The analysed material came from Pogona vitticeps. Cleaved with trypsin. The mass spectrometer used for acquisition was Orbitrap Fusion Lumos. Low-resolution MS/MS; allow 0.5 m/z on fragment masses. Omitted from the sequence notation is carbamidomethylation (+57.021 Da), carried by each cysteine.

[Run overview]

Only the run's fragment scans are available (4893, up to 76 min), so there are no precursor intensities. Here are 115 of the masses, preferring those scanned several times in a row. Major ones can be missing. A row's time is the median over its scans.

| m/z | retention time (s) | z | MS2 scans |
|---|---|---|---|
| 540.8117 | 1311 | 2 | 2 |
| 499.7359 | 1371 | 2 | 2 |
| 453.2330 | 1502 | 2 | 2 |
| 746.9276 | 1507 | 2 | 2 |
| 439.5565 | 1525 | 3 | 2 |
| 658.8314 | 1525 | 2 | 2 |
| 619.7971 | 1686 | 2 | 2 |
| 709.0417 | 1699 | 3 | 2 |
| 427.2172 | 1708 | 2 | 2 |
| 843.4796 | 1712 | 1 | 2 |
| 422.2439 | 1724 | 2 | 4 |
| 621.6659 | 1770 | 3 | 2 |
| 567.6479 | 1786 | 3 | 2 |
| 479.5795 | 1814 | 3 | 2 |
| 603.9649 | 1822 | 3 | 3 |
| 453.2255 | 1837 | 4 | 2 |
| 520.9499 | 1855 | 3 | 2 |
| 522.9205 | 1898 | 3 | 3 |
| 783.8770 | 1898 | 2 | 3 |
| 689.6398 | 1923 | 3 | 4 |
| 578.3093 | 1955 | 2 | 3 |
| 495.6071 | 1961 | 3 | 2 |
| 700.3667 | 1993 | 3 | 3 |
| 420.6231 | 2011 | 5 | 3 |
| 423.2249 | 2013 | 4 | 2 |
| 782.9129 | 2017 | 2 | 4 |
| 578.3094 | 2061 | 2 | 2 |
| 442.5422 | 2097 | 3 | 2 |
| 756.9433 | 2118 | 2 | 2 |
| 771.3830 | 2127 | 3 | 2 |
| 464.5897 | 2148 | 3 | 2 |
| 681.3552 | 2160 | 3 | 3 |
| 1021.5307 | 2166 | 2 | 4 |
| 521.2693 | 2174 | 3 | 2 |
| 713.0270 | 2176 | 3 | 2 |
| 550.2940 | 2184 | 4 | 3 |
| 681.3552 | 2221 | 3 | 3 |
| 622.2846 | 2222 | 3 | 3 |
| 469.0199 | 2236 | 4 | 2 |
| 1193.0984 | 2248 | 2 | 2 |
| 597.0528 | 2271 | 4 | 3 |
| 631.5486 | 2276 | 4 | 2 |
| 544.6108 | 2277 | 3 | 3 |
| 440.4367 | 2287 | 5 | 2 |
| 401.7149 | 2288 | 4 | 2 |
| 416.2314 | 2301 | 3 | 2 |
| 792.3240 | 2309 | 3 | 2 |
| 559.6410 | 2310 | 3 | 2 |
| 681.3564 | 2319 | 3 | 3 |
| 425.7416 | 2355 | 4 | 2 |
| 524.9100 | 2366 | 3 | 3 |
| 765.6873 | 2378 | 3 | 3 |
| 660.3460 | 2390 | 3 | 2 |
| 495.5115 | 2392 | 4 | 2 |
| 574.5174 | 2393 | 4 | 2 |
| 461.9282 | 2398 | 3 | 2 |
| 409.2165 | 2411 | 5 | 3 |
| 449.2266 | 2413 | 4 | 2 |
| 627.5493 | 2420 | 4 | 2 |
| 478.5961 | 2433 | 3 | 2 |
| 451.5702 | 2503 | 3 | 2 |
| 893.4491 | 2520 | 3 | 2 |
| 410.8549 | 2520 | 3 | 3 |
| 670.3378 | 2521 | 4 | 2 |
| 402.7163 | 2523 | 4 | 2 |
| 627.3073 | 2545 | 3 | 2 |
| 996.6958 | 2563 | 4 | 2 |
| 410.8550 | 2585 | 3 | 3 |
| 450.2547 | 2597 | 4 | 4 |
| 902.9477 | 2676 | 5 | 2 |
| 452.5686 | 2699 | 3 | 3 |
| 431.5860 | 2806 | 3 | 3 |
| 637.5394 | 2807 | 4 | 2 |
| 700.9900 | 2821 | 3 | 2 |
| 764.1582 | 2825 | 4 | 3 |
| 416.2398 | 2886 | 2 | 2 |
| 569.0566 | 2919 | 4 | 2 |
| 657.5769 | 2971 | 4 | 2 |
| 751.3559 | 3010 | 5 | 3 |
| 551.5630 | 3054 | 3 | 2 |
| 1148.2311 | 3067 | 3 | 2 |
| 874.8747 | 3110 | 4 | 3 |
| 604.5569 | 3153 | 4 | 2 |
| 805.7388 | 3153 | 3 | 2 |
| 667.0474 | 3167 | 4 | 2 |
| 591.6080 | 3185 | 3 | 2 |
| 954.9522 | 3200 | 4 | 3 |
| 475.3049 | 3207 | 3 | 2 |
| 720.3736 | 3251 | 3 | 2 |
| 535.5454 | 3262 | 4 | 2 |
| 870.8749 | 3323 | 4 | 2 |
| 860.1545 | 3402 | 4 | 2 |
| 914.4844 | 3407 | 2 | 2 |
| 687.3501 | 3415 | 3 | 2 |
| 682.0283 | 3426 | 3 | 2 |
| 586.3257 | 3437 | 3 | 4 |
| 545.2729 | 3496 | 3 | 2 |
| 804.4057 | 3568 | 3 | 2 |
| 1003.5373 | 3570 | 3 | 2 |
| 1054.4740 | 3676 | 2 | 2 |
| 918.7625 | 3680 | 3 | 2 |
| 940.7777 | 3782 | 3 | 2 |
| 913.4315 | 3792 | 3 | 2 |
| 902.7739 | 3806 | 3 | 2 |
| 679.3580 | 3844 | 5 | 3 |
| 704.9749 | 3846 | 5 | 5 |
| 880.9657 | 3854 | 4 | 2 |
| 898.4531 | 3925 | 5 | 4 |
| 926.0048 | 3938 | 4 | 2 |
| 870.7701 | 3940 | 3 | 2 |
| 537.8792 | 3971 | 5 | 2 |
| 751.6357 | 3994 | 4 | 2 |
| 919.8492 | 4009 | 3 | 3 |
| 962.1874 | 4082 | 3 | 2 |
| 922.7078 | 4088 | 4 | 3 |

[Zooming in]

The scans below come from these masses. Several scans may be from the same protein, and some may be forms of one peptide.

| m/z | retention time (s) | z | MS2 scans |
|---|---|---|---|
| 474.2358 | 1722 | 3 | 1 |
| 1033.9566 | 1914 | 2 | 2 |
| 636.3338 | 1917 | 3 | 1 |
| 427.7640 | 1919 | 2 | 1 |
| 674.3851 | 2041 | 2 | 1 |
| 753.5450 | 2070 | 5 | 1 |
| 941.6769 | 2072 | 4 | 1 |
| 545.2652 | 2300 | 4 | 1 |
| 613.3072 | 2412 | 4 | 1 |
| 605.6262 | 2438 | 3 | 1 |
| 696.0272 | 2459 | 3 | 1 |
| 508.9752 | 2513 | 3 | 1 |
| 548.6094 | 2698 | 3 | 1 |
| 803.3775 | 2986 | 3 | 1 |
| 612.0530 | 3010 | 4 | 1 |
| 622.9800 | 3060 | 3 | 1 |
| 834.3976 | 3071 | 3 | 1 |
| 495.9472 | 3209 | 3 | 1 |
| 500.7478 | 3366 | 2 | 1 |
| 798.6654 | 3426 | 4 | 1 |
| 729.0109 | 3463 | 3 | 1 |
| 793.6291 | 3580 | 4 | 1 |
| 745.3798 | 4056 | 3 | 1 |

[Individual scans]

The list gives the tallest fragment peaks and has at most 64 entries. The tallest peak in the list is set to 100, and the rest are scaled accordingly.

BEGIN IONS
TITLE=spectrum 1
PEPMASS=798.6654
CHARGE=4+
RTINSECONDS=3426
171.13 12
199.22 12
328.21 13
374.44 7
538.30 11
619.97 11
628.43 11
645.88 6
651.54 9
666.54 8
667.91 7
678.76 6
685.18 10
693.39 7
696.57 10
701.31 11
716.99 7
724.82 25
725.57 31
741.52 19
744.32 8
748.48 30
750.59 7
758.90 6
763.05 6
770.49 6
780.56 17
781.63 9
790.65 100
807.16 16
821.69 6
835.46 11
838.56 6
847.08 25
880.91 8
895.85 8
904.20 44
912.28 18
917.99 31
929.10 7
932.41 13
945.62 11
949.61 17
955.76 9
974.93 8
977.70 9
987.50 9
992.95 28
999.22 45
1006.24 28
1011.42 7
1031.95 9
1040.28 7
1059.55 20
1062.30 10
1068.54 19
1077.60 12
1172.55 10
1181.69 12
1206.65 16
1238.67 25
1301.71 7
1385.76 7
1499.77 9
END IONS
Proposed peptide: VVELPKTDEGLGFNIMGGKEQNSPIYISR, 99%
Source protein: Protein lin-7 homolog (LIN7B, A0A6J0TMH2)
Assignments:
538.30: y4
651.54: y5
748.48: y6
835.46: y7
949.61: y8
1077.60: y9
1206.65: y10
667.91: y11(2+)
696.57: y12(2+)
724.82: y13(2+)
790.65: y14(2+)
847.08: y15(2+)
904.20: y16(2+)
977.70: y17(2+)
1006.24: y18(2+)
917.99: y25(3+)
955.76: y26(3+)
1031.95: y28(3+)
199.22: b2
328.21: b3
666.54: b6
1011.42: b9
1068.54: b10
1181.69: b11
1238.67: b12
619.97: b12(2+)
1385.76: b13
693.39: b13(2+)
1499.77: b14
807.16: b15(2+)
1059.55: y9-H2O
741.52: b14-H2O(2+)
171.13: a2

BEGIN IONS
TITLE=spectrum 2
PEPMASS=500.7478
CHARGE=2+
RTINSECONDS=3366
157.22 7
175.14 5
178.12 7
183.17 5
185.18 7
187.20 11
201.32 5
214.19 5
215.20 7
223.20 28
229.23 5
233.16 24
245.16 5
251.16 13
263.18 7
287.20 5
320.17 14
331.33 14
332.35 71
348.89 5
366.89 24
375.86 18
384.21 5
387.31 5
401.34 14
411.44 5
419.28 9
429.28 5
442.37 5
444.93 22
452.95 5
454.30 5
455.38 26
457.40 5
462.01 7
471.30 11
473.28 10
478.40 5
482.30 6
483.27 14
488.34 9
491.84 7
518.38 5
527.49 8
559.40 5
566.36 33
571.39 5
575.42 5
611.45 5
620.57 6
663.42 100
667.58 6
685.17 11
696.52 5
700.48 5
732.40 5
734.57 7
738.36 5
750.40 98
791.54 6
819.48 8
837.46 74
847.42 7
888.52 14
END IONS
Proposed peptide: YSSPFRPF, 99%
Source protein: Serine/arginine-rich splicing factor 9 (SRSF9, A0ABM5F384)
Assignments:
263.18: y2
419.28: y3
566.36: y4
663.42: y5
332.35: y5(2+)
750.40: y6
375.86: y6(2+)
837.46: y7
251.16: b2
738.36: b6
245.16: y2-H2O
401.34: y3-H2O
732.40: y6-H2O
366.89: y6-H2O(2+)
819.48: y7-H2O
233.16: b2-H2O
320.17: b3-H2O
223.20: a2

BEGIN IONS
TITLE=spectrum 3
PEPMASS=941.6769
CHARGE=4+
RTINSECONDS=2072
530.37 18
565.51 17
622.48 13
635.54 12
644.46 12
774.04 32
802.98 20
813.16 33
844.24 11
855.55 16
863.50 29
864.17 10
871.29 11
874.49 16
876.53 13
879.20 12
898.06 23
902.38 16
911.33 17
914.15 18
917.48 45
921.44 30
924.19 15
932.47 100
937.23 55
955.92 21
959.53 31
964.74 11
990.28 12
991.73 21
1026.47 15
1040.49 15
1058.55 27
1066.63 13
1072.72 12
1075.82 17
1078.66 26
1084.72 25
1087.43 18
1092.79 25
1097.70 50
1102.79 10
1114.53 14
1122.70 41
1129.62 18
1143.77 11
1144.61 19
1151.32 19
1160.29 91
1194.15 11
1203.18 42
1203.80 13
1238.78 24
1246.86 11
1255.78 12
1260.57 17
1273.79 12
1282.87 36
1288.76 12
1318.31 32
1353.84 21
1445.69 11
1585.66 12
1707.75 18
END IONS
Proposed peptide: SASFHPSSSAVAASASPAATHQKPCCSHGKDHDSGTK, 90%
Source protein: Non-selective voltage-gated ion channel VDAC1 (VDAC1, A0A6J0TVI6)
Assignments:
1585.66: y14
921.44: y16(2+)
1160.29: y21(2+)
774.04: y21(3+)
1203.80: y22(2+)
802.98: y22(3+)
1282.87: y24(2+)
855.55: y24(3+)
1318.31: y25(2+)
879.20: y25(3+)
1353.84: y26(2+)
530.37: b5
1058.55: b11
1129.62: b12
565.51: b12(2+)
1445.69: b16
1026.47: b22(2+)
813.16: b25(3+)
644.46: y6 or b14(2+)
959.53: b10 or y28(3+)
1040.49: y18(2+) or b11-H2O
937.23: precursor-H2O(4+)

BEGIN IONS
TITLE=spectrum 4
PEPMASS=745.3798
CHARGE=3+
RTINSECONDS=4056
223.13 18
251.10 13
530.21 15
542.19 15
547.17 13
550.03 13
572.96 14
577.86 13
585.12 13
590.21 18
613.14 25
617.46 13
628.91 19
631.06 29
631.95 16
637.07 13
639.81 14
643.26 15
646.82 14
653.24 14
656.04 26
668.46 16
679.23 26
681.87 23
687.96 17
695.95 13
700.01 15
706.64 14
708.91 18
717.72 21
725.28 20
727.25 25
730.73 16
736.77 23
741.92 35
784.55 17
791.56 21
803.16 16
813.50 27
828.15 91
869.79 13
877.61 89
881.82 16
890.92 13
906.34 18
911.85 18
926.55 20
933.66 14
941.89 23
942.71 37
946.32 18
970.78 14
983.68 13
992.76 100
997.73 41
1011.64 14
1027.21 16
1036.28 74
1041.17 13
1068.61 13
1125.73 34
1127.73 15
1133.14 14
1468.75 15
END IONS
Proposed peptide: YSTEVSVDEVKALASLMTYK, 99%
Source protein: Glutamate dehydrogenase 1, mitochondrial (GLUD1, A0A6J0ULL7)
Assignments:
542.19: y4
813.50: y7
926.55: y8
997.73: y9
1125.73: y10
613.14: y11(2+)
1468.75: y13
784.55: y14(2+)
828.15: y15(2+)
877.61: y16(2+)
992.76: y18(2+)
1036.28: y19(2+)
251.10: b2
668.46: y12-H2O(2+)
1027.21: y19-H2O(2+)
223.13: a2

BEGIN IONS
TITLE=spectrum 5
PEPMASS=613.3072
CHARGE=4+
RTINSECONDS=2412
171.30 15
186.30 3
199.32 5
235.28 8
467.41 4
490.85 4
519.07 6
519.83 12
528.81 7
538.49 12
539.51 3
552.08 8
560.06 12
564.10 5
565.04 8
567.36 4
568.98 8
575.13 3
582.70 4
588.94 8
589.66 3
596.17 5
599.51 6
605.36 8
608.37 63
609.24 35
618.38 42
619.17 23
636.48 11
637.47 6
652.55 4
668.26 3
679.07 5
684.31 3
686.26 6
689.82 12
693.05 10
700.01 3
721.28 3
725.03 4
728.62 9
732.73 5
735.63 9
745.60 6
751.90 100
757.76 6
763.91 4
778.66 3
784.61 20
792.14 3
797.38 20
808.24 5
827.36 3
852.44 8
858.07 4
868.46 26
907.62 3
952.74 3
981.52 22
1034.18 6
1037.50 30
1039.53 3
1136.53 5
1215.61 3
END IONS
Proposed peptide: APTYSSSSESHTPQTSLTSLQIK, 60%
Source protein: Little elongation complex subunit 1 isoform X1 (ICE1, A0ABM5GA79), if the peptide is right
Assignments:
560.06: y10(2+)
1215.61: y11
608.37: y11(2+)
618.38: b12(2+)
784.61: y7-H2O

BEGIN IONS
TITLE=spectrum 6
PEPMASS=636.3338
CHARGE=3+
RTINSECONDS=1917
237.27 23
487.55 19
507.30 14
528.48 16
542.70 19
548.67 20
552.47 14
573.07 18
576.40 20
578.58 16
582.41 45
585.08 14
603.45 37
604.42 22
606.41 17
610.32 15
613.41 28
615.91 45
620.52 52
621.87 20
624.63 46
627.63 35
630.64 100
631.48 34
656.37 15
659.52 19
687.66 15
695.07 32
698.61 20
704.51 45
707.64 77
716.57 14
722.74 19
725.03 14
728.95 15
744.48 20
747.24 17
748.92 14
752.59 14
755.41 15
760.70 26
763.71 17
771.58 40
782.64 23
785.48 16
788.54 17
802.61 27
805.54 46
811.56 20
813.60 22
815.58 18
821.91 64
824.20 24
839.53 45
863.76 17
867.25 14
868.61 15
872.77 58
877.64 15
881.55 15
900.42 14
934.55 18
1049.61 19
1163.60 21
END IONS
Proposed peptide: YTTKHLNDETTSKQIK, 99%
Source protein: CYFIP-related Rac1 interactor B (CYRIB, A0A6J0V2E6)
Assignments:
603.45: y5
704.51: y6
805.54: y7
934.55: y8
1049.61: y9
1163.60: y10
582.41: y10(2+)
707.64: y12(2+)
771.58: y13(2+)
821.91: y14(2+)
548.67: y14(3+)
872.77: y15(2+)
744.48: b6
487.55: b8(2+)
760.70: b13(2+)
788.54: y7-NH3
698.61: y12-H2O(2+)
613.41: b5-H2O
815.58: b14-H2O(2+)
237.27: a2
630.64: precursor-H2O(3+)

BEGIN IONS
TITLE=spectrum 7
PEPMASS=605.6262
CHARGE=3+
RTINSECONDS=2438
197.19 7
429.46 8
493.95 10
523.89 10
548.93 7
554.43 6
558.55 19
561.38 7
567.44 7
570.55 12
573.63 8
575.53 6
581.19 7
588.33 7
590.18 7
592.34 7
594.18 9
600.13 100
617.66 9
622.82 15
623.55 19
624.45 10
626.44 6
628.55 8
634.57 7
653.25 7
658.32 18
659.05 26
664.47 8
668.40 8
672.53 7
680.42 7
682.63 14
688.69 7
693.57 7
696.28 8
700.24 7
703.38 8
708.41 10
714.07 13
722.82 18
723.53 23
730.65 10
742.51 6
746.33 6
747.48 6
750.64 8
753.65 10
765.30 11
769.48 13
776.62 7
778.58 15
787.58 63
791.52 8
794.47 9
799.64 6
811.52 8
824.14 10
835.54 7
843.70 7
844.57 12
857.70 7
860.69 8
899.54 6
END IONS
Proposed peptide: QLEEAEEEAQRANAAR, 99%
Source protein: Myosin-9 (MYH9, A0A6J0T7K1)
Assignments:
429.46: y8(2+)
493.95: y9(2+)
558.55: y10(2+)
622.82: y11(2+)
722.82: y13(2+)
787.58: y14(2+)
700.24: b6
769.48: y7-NH3
714.07: y13-H2O(2+)
778.58: y14-H2O(2+)
658.32: y6 or y12(2+)

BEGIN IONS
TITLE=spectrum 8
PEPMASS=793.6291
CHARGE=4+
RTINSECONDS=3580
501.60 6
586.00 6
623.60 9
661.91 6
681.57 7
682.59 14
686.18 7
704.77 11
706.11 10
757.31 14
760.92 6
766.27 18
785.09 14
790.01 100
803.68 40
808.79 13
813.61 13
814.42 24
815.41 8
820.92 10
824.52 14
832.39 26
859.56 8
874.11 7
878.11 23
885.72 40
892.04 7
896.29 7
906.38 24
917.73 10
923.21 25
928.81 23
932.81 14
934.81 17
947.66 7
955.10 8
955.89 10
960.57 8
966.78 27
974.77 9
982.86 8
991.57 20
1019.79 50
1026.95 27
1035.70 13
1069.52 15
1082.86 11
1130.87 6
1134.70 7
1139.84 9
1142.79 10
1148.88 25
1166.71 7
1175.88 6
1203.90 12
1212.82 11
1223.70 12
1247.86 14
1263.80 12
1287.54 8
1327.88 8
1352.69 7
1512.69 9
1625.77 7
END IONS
Proposed peptide: QFLECAQNQADLKLCEGFSEVLKQCR, 99%
Source protein: Coiled-coil-helix-coiled-coil-helix domain-containing protein 2 (CHCHD2, A0A6J0UFZ7)
Assignments:
704.77: y5
803.68: y6
932.81: y7
1019.79: y8
1166.71: y9
1223.70: y10
1352.69: y11
1512.69: y12
757.31: y12(2+)
1625.77: y13
813.61: y13(2+)
808.79: y20(3+)
1247.86: y21(2+)
832.39: y21(3+)
1327.88: y22(2+)
885.72: y22(3+)
928.81: y23(3+)
991.57: b8
982.86: y16-H2O(2+)
859.56: b7-H2O

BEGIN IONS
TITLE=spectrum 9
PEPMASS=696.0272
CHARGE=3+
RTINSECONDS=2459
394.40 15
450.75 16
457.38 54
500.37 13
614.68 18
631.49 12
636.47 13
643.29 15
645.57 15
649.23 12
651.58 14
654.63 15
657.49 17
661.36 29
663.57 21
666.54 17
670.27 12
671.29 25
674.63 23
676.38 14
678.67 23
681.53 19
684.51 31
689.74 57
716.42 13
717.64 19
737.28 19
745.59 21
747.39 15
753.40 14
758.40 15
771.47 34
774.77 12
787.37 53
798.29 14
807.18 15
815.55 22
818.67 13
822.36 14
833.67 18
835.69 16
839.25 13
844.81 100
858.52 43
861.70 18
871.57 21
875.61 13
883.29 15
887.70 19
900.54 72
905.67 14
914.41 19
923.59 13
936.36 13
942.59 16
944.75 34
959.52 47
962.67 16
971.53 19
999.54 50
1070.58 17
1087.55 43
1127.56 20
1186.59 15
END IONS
Proposed peptide: SSRAEGQALVQTSSNIPANR, 99%
Source protein: Plakophilin-4 isoform X1 (PKP4, A0ABM5F0C0)
Assignments:
457.38: y4
684.51: y6
771.47: y7
858.52: y8
959.52: y9
1087.55: y10
1186.59: y11
716.42: b7
787.37: b8
394.40: b8(2+)
900.54: b9
450.75: b9(2+)
999.54: b10
500.37: b10(2+)
1127.56: b11
815.55: b16(2+)
753.40: y7-H2O
1070.58: y10-NH3

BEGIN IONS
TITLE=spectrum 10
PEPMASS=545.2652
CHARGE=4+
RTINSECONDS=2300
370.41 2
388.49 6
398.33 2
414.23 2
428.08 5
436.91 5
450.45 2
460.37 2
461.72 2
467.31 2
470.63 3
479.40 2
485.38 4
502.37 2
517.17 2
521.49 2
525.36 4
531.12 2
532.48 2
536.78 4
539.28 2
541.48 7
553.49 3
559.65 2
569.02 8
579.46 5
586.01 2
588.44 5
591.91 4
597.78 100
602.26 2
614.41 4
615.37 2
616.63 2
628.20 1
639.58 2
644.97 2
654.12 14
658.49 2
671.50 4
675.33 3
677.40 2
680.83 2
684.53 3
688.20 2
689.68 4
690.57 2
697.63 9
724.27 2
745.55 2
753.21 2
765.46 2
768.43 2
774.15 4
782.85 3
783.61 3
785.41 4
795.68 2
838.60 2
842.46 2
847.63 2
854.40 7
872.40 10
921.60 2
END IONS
Proposed peptide: KMQPEGNSLGSQRADSMSVR, 99%
Source protein: Liprin-alpha-3 isoform X1 (PPFIA3, A0A6J0TQA8)
Assignments:
579.46: y5
569.02: y10(2+)
654.12: y12(2+)
697.63: y13(2+)
485.38: b4
614.41: b5
671.50: b6
785.41: b7
872.40: b8
467.31: b4-H2O
597.78: y11(2+) or y17(3+)

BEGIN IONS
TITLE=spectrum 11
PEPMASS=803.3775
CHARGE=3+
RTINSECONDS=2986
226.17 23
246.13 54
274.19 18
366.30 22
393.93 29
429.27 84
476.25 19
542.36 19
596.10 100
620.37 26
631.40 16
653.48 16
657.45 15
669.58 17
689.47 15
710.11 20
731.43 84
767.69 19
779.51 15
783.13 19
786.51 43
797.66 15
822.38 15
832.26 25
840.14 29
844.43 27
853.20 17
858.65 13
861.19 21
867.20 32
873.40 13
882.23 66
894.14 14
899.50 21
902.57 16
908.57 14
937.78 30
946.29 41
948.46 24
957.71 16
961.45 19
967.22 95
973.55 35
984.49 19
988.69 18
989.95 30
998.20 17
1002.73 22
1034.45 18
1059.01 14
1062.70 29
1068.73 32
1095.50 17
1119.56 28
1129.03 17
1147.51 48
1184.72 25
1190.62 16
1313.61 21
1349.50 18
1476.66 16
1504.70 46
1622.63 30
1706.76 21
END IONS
Proposed peptide: CLSDPGPRPDPDEGEPFIPKGQ, 90%
Source protein: Sodium/hydrogen exchanger (SLC9A1, A0ABM5ETA4)
Assignments:
429.27: y4
542.36: y5
689.47: y6
786.51: y7
393.93: y7(2+)
1313.61: y12
657.45: y12(2+)
967.22: y18(2+)
274.19: b2
476.25: b4
1095.50: b10
1622.63: b15
1059.01: y20-H2O(2+)
246.13: a2
797.66: precursor-H2O(3+)

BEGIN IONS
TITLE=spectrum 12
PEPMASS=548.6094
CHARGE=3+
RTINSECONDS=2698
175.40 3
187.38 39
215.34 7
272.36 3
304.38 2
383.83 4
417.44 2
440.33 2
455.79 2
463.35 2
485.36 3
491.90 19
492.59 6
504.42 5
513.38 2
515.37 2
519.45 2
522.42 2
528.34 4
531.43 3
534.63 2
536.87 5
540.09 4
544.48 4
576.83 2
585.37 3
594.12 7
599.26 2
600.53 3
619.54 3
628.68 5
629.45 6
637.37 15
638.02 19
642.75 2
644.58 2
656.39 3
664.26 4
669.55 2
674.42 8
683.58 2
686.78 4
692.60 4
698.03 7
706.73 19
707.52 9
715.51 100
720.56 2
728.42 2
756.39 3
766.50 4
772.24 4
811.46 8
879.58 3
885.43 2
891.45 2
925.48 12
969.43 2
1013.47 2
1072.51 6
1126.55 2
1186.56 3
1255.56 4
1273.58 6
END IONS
Proposed peptide: TIGVSNFNHEQIER, 99%
Source protein: Aldo-keto reductase family 1 member B1 isoform X1 (AKR1B1, A0A6J0V4A6)
Assignments:
674.42: y5
811.46: y6
925.48: y7
463.35: y7(2+)
1072.51: y8
536.87: y8(2+)
1186.56: y9
1273.58: y10
637.37: y10(2+)
686.78: y11(2+)
715.51: y12(2+)
656.39: y5-H2O
440.33: b5-H2O
187.38: a2
706.73: y12-H2O(2+) or y12-NH3(2+)

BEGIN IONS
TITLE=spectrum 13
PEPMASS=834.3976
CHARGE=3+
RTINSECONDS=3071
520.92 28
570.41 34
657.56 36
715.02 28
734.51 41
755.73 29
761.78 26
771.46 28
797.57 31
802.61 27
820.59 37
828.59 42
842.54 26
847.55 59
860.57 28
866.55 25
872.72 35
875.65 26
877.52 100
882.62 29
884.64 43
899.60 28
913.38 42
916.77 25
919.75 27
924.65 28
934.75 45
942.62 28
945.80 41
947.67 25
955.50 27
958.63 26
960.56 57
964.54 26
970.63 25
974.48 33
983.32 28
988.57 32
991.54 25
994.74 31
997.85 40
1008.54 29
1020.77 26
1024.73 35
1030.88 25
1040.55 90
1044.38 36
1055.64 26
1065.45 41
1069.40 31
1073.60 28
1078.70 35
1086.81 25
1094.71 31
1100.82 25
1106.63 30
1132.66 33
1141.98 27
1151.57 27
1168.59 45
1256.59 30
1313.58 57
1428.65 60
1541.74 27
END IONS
Proposed peptide: SMQCKVILLDGSEYGCEVEKR, 99%
Source protein: Band 4.1-like protein 3 isoform X1 (EPB41L3, A0A6J0TT08)
Assignments:
820.59: y6
877.52: y7
1040.55: y8
520.92: y8(2+)
1256.59: y10
1313.58: y11
657.56: y11(2+)
1428.65: y12
715.02: y12(2+)
1541.74: y13
771.46: y13(2+)
884.64: y15(2+)
1141.98: y19(2+)
761.78: y19(3+)
734.51: b6
847.55: b7
960.56: b8
1073.60: b9
1151.57: y9-H2O
875.65: y15-H2O(2+)
942.62: b8-H2O
1055.64: b9-H2O

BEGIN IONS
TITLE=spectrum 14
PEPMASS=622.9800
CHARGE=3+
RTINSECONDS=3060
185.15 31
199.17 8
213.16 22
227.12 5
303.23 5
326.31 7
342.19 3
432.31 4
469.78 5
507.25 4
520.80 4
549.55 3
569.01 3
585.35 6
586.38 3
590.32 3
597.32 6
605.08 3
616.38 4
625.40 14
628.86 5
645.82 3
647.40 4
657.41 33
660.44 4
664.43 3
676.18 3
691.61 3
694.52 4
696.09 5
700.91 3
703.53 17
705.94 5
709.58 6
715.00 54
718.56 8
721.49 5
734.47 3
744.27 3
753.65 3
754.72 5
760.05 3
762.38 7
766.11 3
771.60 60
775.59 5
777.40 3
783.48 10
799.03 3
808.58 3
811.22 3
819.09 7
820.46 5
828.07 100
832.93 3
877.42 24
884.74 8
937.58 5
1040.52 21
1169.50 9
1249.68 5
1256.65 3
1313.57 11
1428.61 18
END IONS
Relative to scan 13, this peptide measures about 634.25 Da lighter. Recurring here: that scan's y8, y8(2+), y10, y11, y11(2+), y12, y12(2+) and y13(2+). Moved by the same mass: that scan's b7 to 213.16 (b2 here), b8 to 326.31 (b3 here).
Proposed peptide: VILLDGSEYGCEVEKR, 99%
Source protein: Band 4.1-like protein 3 isoform X1 (EPB41L3, A0A6J0TT08)
Assignments:
303.23: y2
432.31: y3
660.44: y5
820.46: y6
877.42: y7
1040.52: y8
520.80: y8(2+)
1169.50: y9
585.35: y9(2+)
1256.65: y10
628.86: y10(2+)
1313.57: y11
657.41: y11(2+)
1428.61: y12
715.00: y12(2+)
771.60: y13(2+)
828.07: y14(2+)
213.16: b2
326.31: b3
718.56: b13(2+)
762.38: y13-H2O(2+)
185.15: a2

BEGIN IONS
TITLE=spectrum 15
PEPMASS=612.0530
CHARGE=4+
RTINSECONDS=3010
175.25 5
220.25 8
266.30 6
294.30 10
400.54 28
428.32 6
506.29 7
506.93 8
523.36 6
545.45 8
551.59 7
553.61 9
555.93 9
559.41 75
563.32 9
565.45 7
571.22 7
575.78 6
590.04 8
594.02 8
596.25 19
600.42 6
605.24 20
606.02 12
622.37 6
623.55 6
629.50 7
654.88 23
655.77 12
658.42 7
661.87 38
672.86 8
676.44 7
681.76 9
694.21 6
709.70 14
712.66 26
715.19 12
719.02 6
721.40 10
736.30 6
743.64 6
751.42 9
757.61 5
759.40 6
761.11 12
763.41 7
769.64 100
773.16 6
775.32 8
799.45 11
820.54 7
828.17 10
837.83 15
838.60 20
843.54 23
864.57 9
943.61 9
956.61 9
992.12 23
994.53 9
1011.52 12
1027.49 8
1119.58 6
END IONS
Proposed peptide: AGSSCPSGSHVADIYLANINKQR, 99%
Source protein: SLIT-ROBO Rho GTPase-activating protein 2 isoform X1 (SRGAP2, A0ABM5G6T8)
Assignments:
175.25: y1
545.45: y4
658.42: y5
843.54: y7
956.61: y8
1119.58: y9
759.40: y13(2+)
506.93: y13(3+)
828.17: y14(2+)
943.61: y17(2+)
992.12: y18(2+)
661.87: y18(3+)
1027.49: b11
837.83: b17(2+)
654.88: b14-H2O(2+)
736.30: b15-H2O(2+)
715.19: y19(3+) or b21(3+)

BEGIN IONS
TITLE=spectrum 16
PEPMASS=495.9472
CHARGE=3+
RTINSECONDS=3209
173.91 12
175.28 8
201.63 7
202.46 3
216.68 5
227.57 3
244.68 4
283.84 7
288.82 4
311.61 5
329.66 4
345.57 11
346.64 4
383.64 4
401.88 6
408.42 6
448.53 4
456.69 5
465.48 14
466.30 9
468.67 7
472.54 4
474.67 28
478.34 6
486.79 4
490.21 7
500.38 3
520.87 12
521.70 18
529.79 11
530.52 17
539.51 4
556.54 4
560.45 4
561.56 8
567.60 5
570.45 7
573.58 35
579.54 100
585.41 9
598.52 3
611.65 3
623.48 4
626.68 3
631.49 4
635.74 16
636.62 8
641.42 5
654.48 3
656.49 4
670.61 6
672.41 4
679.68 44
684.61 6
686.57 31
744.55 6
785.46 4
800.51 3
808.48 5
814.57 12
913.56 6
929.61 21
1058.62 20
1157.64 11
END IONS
Proposed peptide: GASIVEDKLVEGLR, 99%
Source protein: Glutamate dehydrogenase 1, mitochondrial (GLUD1, A0A6J0ULL7)
Assignments:
175.28: y1
345.57: y3
474.67: y4
573.58: y5
686.57: y6
814.57: y7
929.61: y8
465.48: y8(2+)
1058.62: y9
529.79: y9(2+)
1157.64: y10
579.54: y10(2+)
635.74: y11(2+)
679.68: y12(2+)
672.41: b7
800.51: b8
913.56: b9
656.49: b13(2+)
556.54: y5-NH3
520.87: y9-H2O(2+)
539.51: b6-H2O
654.48: b7-H2O

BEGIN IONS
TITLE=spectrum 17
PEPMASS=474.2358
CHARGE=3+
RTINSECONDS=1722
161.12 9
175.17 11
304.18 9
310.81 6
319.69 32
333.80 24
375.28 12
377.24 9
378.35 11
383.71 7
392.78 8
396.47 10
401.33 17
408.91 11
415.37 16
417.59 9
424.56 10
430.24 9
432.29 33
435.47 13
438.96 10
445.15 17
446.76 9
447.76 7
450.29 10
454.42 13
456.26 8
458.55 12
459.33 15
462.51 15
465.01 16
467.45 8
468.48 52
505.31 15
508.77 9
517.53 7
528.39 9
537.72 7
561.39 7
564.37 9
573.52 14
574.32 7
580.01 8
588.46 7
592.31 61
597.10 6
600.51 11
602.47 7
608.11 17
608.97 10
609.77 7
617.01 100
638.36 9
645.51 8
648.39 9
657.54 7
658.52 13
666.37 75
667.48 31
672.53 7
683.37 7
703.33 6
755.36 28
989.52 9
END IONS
Proposed peptide: STSRPHYSQTTR, 99%
Source protein: Glutamate receptor-interacting protein 1 isoform X1 (GRIP1, A0ABM5GFV2)
Assignments:
175.17: y1
377.24: y3
505.31: y4
592.31: y5
755.36: y6
378.35: y6(2+)
446.76: y7(2+)
989.52: y8
617.01: y10(2+)
432.29: b4
666.37: b6
333.80: b6(2+)
415.37: b7(2+)
658.52: y11-H2O(2+)
648.39: b6-H2O
161.12: a2
564.37: b10-H2O(2+) or y9-H2O(2+)
573.52: y9(2+) or b10(2+)
468.48: precursor-H2O(3+)

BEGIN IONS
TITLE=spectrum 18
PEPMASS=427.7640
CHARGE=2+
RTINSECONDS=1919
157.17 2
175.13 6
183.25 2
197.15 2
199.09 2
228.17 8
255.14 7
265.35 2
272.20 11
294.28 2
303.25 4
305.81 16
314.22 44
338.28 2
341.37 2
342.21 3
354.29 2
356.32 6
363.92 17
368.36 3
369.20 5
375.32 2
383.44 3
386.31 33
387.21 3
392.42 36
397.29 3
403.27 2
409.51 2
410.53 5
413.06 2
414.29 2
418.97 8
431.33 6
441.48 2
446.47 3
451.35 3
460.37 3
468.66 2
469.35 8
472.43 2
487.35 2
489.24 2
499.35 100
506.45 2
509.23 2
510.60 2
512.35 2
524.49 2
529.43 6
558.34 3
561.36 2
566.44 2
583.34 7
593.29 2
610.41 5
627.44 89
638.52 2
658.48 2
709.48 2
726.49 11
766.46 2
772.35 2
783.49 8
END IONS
Proposed peptide: AGVKINPR, 99%
Source protein: Glutamate dehydrogenase 1, mitochondrial (GLUD1, A0A6J0ULL7)
Assignments:
175.13: y1
272.20: y2
386.31: y3
499.35: y4
627.44: y5
314.22: y5(2+)
726.49: y6
363.92: y6(2+)
783.49: y7
392.42: y7(2+)
228.17: b3
356.32: b4
469.35: b5
583.34: b6
255.14: y2-NH3
369.20: y3-NH3
610.41: y5-NH3
338.28: b4-H2O
451.35: b5-H2O
566.44: b6-NH3
387.21: y3 isotope

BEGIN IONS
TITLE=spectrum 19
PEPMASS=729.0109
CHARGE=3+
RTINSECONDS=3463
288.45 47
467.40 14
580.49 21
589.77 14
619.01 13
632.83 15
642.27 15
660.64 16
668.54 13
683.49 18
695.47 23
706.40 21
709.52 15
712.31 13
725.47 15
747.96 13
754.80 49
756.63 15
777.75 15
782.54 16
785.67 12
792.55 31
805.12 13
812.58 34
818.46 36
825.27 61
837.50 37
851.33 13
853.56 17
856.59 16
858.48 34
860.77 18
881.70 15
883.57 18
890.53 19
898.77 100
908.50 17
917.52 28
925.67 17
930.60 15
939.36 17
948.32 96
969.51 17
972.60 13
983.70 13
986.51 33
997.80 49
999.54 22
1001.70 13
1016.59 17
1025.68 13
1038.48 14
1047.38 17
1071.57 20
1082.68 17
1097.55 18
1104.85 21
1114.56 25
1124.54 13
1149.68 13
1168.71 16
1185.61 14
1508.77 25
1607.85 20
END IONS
Proposed peptide: TLHDIEQYAQQYDIYER, 99%
Source protein: Plakophilin-4 isoform X1 (PKP4, A0ABM5F0C0)
Assignments:
695.47: y5
858.48: y6
986.51: y7
1114.56: y8
1185.61: y9
917.52: y14(2+)
709.52: b6
837.50: b7
1071.57: b9
969.51: y7-NH3
1097.55: y8-NH3
908.50: y14-H2O(2+)
467.40: y3 or b4
580.49: y4 or b5

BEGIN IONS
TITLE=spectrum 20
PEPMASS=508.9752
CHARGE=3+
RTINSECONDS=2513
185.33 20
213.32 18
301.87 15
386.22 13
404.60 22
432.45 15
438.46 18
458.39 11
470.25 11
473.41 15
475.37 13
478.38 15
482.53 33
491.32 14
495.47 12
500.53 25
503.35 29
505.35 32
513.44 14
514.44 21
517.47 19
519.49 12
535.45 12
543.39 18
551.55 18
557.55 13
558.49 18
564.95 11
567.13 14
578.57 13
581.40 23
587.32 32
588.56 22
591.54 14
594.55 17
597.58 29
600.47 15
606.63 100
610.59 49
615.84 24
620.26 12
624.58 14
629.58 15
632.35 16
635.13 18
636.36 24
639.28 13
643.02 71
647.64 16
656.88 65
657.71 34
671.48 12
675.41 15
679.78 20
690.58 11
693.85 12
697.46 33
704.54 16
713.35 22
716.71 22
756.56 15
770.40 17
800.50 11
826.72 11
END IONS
Proposed peptide: VLTPGKEGLKNLAGK, 90%
Source protein: Vesicular glutamate transporter 2 (SLC17A6, A0A6J0USS8)
Assignments:
800.50: y8
606.63: y12(2+)
656.88: y13(2+)
713.35: y14(2+)

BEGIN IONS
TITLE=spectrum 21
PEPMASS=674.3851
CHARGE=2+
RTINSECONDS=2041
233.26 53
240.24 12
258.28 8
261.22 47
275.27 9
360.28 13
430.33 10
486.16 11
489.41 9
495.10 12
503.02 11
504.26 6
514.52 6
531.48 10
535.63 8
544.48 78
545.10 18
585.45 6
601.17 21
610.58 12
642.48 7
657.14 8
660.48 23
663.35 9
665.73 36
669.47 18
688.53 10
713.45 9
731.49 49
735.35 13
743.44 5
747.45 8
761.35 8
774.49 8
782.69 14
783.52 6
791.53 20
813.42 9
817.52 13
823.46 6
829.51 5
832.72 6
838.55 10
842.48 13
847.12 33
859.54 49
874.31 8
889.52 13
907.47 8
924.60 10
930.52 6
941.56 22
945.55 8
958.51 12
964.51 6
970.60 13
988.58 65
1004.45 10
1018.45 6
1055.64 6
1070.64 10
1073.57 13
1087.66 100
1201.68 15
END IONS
Proposed peptide: FIVEKAEQQKK, 99%
Source protein: Prohibitin (PHB1, A0A6J0VCA7)
Assignments:
275.27: y2
531.48: y4
660.48: y5
731.49: y6
859.54: y7
430.33: y7(2+)
988.58: y8
495.10: y8(2+)
1087.66: y9
544.48: y9(2+)
261.22: b2
360.28: b3
489.41: b4
688.53: b6
817.52: b7
945.55: b8
1073.57: b9
1201.68: b10
258.28: y2-NH3
642.48: y5-H2O
713.45: y6-H2O
842.48: y7-NH3
970.60: y8-H2O
1070.64: y9-NH3
1055.64: b9-H2O
233.26: a2
665.73: precursor-H2O(2+)

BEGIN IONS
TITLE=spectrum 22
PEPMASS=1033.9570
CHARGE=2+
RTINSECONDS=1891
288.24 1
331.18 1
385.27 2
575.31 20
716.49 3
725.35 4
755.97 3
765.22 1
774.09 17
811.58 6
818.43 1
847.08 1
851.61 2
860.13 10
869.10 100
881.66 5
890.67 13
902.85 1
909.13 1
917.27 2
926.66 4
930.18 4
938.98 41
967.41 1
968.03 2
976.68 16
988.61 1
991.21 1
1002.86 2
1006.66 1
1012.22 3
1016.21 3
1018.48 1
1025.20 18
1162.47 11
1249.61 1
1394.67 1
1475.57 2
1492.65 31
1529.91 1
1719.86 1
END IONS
Proposed peptide: no confident match

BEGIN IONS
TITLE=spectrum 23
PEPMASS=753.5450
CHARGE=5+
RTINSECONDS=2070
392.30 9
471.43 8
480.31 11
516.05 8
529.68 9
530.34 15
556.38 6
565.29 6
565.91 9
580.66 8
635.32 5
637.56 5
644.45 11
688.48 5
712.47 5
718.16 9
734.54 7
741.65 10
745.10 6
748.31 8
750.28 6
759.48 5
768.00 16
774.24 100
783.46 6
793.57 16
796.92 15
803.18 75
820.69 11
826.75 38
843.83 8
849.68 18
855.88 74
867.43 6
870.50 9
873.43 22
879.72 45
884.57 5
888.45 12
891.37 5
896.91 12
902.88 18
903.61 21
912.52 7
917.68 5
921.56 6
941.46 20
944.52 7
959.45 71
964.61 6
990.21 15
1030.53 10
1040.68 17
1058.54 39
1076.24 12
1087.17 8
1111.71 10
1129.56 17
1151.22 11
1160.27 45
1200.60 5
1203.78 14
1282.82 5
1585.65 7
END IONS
Same neutral mass as scan 3, in a different charge state and at about the same time. Shared peaks include scan 3's b12(2+), y14, y16(2+), y21(2+), y22(2+), y22(3+), y24(2+) and y24(3+).
Proposed peptide: SASFHPSSSAVAASASPAATHQKPCCSHGKDHDSGTK, 99%
Source protein: Non-selective voltage-gated ion channel VDAC1 (VDAC1, A0A6J0TVI6)
Assignments:
392.30: y4
944.52: y9
745.10: y13(2+)
1585.65: y14
793.57: y14(2+)
921.56: y16(2+)
990.21: y17(2+)
1040.68: y18(2+)
1076.24: y19(2+)
1111.71: y20(2+)
741.65: y20(3+)
1160.27: y21(2+)
1203.78: y22(2+)
803.18: y22(3+)
826.75: y23(3+)
1282.82: y24(2+)
855.88: y24(3+)
902.88: y26(3+)
530.34: b5
888.45: b9
959.45: b10
480.31: b10(2+)
1058.54: b11
1129.56: b12
565.29: b12(2+)
1200.60: b13
1151.22: y21-H2O(2+)
783.46: b8-H2O
941.46: b10-H2O
884.57: b20-H2O(2+)
1030.53: a11
644.45: b14(2+) or y6
870.50: b9-H2O or y8-NH3
750.28: precursor-H2O(5+)

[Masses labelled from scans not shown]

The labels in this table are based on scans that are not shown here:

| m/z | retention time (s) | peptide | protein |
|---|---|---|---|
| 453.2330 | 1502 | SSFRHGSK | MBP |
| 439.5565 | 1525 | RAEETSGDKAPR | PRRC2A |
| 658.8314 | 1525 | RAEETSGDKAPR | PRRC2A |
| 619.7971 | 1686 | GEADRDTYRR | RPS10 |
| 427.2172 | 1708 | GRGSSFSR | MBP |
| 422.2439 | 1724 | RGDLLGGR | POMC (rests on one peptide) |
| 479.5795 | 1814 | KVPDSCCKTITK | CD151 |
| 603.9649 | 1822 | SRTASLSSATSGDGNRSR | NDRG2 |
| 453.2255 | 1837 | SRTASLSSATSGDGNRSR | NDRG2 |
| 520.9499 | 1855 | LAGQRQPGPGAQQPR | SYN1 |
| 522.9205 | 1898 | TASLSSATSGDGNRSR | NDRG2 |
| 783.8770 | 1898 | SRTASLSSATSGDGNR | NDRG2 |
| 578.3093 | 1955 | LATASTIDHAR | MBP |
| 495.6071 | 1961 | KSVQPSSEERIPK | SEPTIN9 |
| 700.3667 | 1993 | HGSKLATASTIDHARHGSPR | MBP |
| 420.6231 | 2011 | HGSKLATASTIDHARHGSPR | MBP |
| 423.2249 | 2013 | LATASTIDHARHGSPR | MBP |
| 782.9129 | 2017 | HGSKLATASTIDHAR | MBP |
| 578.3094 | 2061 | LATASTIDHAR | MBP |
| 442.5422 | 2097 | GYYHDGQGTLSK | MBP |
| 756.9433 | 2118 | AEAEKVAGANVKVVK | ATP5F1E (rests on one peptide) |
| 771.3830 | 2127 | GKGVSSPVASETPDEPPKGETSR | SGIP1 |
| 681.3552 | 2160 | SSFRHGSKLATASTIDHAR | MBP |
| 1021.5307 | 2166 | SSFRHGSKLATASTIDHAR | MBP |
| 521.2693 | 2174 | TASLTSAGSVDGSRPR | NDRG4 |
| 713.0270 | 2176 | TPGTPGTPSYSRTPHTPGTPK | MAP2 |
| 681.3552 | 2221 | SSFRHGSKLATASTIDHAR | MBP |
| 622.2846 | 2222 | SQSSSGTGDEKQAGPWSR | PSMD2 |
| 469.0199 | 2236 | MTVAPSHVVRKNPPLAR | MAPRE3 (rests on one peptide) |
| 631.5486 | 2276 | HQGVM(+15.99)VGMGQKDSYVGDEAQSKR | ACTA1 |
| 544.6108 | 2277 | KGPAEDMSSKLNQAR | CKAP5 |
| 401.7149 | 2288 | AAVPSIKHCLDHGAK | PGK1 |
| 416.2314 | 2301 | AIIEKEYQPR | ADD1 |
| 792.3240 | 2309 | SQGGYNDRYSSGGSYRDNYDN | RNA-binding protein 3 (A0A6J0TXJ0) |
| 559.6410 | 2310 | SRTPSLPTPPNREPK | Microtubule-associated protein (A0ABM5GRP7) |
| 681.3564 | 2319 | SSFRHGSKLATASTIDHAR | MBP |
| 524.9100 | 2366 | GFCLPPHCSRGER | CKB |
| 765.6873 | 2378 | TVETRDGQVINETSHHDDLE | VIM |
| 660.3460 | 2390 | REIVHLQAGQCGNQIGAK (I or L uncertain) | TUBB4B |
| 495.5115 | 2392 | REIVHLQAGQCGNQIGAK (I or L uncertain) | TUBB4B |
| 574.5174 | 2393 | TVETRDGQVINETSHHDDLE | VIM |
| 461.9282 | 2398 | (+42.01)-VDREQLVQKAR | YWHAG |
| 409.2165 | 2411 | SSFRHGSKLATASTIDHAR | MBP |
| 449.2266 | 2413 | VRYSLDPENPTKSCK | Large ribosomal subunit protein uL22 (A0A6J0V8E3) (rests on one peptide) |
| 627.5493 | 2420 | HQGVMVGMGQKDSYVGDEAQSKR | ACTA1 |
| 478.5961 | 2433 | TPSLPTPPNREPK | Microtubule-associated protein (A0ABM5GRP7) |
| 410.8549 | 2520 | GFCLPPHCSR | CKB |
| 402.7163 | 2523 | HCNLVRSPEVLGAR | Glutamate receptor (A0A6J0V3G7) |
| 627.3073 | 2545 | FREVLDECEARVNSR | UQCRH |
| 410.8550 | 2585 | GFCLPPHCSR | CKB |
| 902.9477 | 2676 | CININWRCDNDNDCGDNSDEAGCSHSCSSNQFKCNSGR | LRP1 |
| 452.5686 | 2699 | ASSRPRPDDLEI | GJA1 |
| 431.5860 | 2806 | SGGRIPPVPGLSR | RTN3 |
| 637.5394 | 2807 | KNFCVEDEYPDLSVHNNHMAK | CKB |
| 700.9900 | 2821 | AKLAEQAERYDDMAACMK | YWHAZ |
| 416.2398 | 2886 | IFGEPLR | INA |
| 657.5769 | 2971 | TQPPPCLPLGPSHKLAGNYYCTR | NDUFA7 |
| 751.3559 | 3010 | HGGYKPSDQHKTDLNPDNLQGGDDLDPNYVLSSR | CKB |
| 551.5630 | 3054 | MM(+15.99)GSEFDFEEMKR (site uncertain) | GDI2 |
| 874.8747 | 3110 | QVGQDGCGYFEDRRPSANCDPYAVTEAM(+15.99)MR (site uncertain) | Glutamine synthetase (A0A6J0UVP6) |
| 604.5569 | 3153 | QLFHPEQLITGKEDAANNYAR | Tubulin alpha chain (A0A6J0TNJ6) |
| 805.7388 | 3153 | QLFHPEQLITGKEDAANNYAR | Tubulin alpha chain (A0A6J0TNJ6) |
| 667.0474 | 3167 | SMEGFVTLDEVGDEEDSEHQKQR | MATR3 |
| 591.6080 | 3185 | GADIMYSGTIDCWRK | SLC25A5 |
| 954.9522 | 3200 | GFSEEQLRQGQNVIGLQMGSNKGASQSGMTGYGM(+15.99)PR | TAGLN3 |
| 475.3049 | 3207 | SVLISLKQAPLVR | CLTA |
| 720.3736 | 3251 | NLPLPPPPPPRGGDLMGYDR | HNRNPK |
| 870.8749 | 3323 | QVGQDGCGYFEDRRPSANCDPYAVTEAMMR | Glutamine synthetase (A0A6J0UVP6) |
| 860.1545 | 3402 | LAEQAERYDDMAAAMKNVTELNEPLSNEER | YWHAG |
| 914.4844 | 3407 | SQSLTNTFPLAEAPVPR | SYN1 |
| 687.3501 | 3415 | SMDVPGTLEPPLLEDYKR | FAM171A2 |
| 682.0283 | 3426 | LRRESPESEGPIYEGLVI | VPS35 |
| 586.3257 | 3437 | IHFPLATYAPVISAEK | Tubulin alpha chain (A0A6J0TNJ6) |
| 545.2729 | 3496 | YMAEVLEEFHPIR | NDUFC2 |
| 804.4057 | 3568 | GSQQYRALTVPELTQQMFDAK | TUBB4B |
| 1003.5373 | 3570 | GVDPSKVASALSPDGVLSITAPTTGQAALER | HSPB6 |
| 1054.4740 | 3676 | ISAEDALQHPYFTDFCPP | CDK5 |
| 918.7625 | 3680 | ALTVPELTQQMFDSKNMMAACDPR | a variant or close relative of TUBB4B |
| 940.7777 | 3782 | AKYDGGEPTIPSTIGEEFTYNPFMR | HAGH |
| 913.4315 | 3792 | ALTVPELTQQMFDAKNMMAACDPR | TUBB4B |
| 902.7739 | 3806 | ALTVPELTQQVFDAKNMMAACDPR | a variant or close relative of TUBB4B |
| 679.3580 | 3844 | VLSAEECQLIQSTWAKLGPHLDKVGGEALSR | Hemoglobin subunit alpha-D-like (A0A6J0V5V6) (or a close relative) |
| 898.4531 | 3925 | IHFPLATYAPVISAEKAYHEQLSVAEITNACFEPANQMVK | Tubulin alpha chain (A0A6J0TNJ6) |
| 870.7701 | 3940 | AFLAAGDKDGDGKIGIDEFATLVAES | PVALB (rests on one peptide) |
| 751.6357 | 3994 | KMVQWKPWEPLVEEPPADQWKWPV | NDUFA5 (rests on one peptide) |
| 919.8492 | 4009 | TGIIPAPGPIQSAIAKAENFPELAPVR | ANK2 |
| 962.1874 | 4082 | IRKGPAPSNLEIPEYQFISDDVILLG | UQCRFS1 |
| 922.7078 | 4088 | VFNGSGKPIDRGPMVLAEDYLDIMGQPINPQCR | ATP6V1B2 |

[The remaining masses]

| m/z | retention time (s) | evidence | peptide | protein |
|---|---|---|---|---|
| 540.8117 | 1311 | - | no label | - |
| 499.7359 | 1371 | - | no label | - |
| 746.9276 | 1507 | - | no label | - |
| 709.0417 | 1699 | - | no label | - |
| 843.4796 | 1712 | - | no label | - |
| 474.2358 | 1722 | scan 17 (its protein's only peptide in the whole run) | STSRPHYSQTTR | GRIP1 (rests on one peptide) |
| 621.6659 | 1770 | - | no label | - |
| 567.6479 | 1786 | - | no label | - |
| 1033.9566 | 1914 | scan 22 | no label | - |
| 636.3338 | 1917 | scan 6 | YTTKHLNDETTSKQIK | CYRIB |
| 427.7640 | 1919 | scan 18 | AGVKINPR | GLUD1 |
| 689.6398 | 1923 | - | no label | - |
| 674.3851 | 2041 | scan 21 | FIVEKAEQQKK | PHB1 |
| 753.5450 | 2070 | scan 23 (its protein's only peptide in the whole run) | SASFHPSSSAVAASASPAATHQKPCCSHGKDHDSGTK | VDAC1 (rests on one peptide) |
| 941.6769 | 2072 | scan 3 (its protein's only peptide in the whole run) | SASFHPSSSAVAASASPAATHQKPCCSHGKDHDSGTK | VDAC1 (rests on one peptide) |
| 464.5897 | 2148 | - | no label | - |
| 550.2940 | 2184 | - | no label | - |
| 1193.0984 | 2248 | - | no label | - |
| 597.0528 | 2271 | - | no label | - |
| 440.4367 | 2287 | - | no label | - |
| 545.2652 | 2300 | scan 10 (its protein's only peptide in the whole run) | KMQPEGNSLGSQRADSMSVR | PPFIA3 (rests on one peptide) |
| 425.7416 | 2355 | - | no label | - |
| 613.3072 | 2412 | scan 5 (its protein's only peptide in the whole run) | APTYSSSSESHTPQTSLTSLQIK (uncertain) | ICE1, if the peptide is right (rests on one peptide) |
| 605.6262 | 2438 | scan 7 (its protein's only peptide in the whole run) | QLEEAEEEAQRANAAR | MYH9 (rests on one peptide) |
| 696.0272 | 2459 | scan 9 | SSRAEGQALVQTSSNIPANR | PKP4 |
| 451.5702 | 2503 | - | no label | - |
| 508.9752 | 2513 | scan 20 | VLTPGKEGLKNLAGK | SLC17A6 |
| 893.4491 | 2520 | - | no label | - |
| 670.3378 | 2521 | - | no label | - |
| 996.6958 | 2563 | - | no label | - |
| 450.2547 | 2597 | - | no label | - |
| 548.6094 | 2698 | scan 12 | TIGVSNFNHEQIER | AKR1B1 |
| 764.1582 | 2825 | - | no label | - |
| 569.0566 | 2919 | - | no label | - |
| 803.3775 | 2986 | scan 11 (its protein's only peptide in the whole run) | CLSDPGPRPDPDEGEPFIPKGQ | SLC9A1 (rests on one peptide) |
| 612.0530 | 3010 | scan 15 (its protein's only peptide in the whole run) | AGSSCPSGSHVADIYLANINKQR | SRGAP2 (rests on one peptide) |
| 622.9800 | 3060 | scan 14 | VILLDGSEYGCEVEKR | EPB41L3 |
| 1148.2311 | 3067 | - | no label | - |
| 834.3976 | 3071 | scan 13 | SMQCKVILLDGSEYGCEVEKR | EPB41L3 |
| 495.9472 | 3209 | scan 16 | GASIVEDKLVEGLR | GLUD1 |
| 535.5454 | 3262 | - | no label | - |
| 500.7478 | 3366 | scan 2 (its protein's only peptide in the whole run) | YSSPFRPF | SRSF9 (rests on one peptide) |
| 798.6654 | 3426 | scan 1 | VVELPKTDEGLGFNIMGGKEQNSPIYISR | LIN7B |
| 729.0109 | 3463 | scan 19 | TLHDIEQYAQQYDIYER | PKP4 |
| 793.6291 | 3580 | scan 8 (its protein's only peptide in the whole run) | QFLECAQNQADLKLCEGFSEVLKQCR | CHCHD2 (rests on one peptide) |
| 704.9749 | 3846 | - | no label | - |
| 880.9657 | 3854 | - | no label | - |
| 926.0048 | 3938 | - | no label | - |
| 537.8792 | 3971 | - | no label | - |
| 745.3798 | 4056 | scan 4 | YSTEVSVDEVKALASLMTYK | GLUD1 |

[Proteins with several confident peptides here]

- Scans 4, 16 and 18: 3 peptides of Glutamate dehydrogenase 1, mitochondrial (GLUD1, A0A6J0ULL7). These scans cover residues 75-88, 150-169 and 182-189 of its 556 residues.
- Scans 9 and 19: 2 peptides of Plakophilin-4 isoform X1 (PKP4, A0ABM5F0C0). These scans cover residues 189-208 and 359-375 of its 1198 residues.
- Scans 13 and 14: 2 peptides of Band 4.1-like protein 3 isoform X1 (EPB41L3, A0A6J0TT08). These scans cover residues 113-133 of its 1405 residues.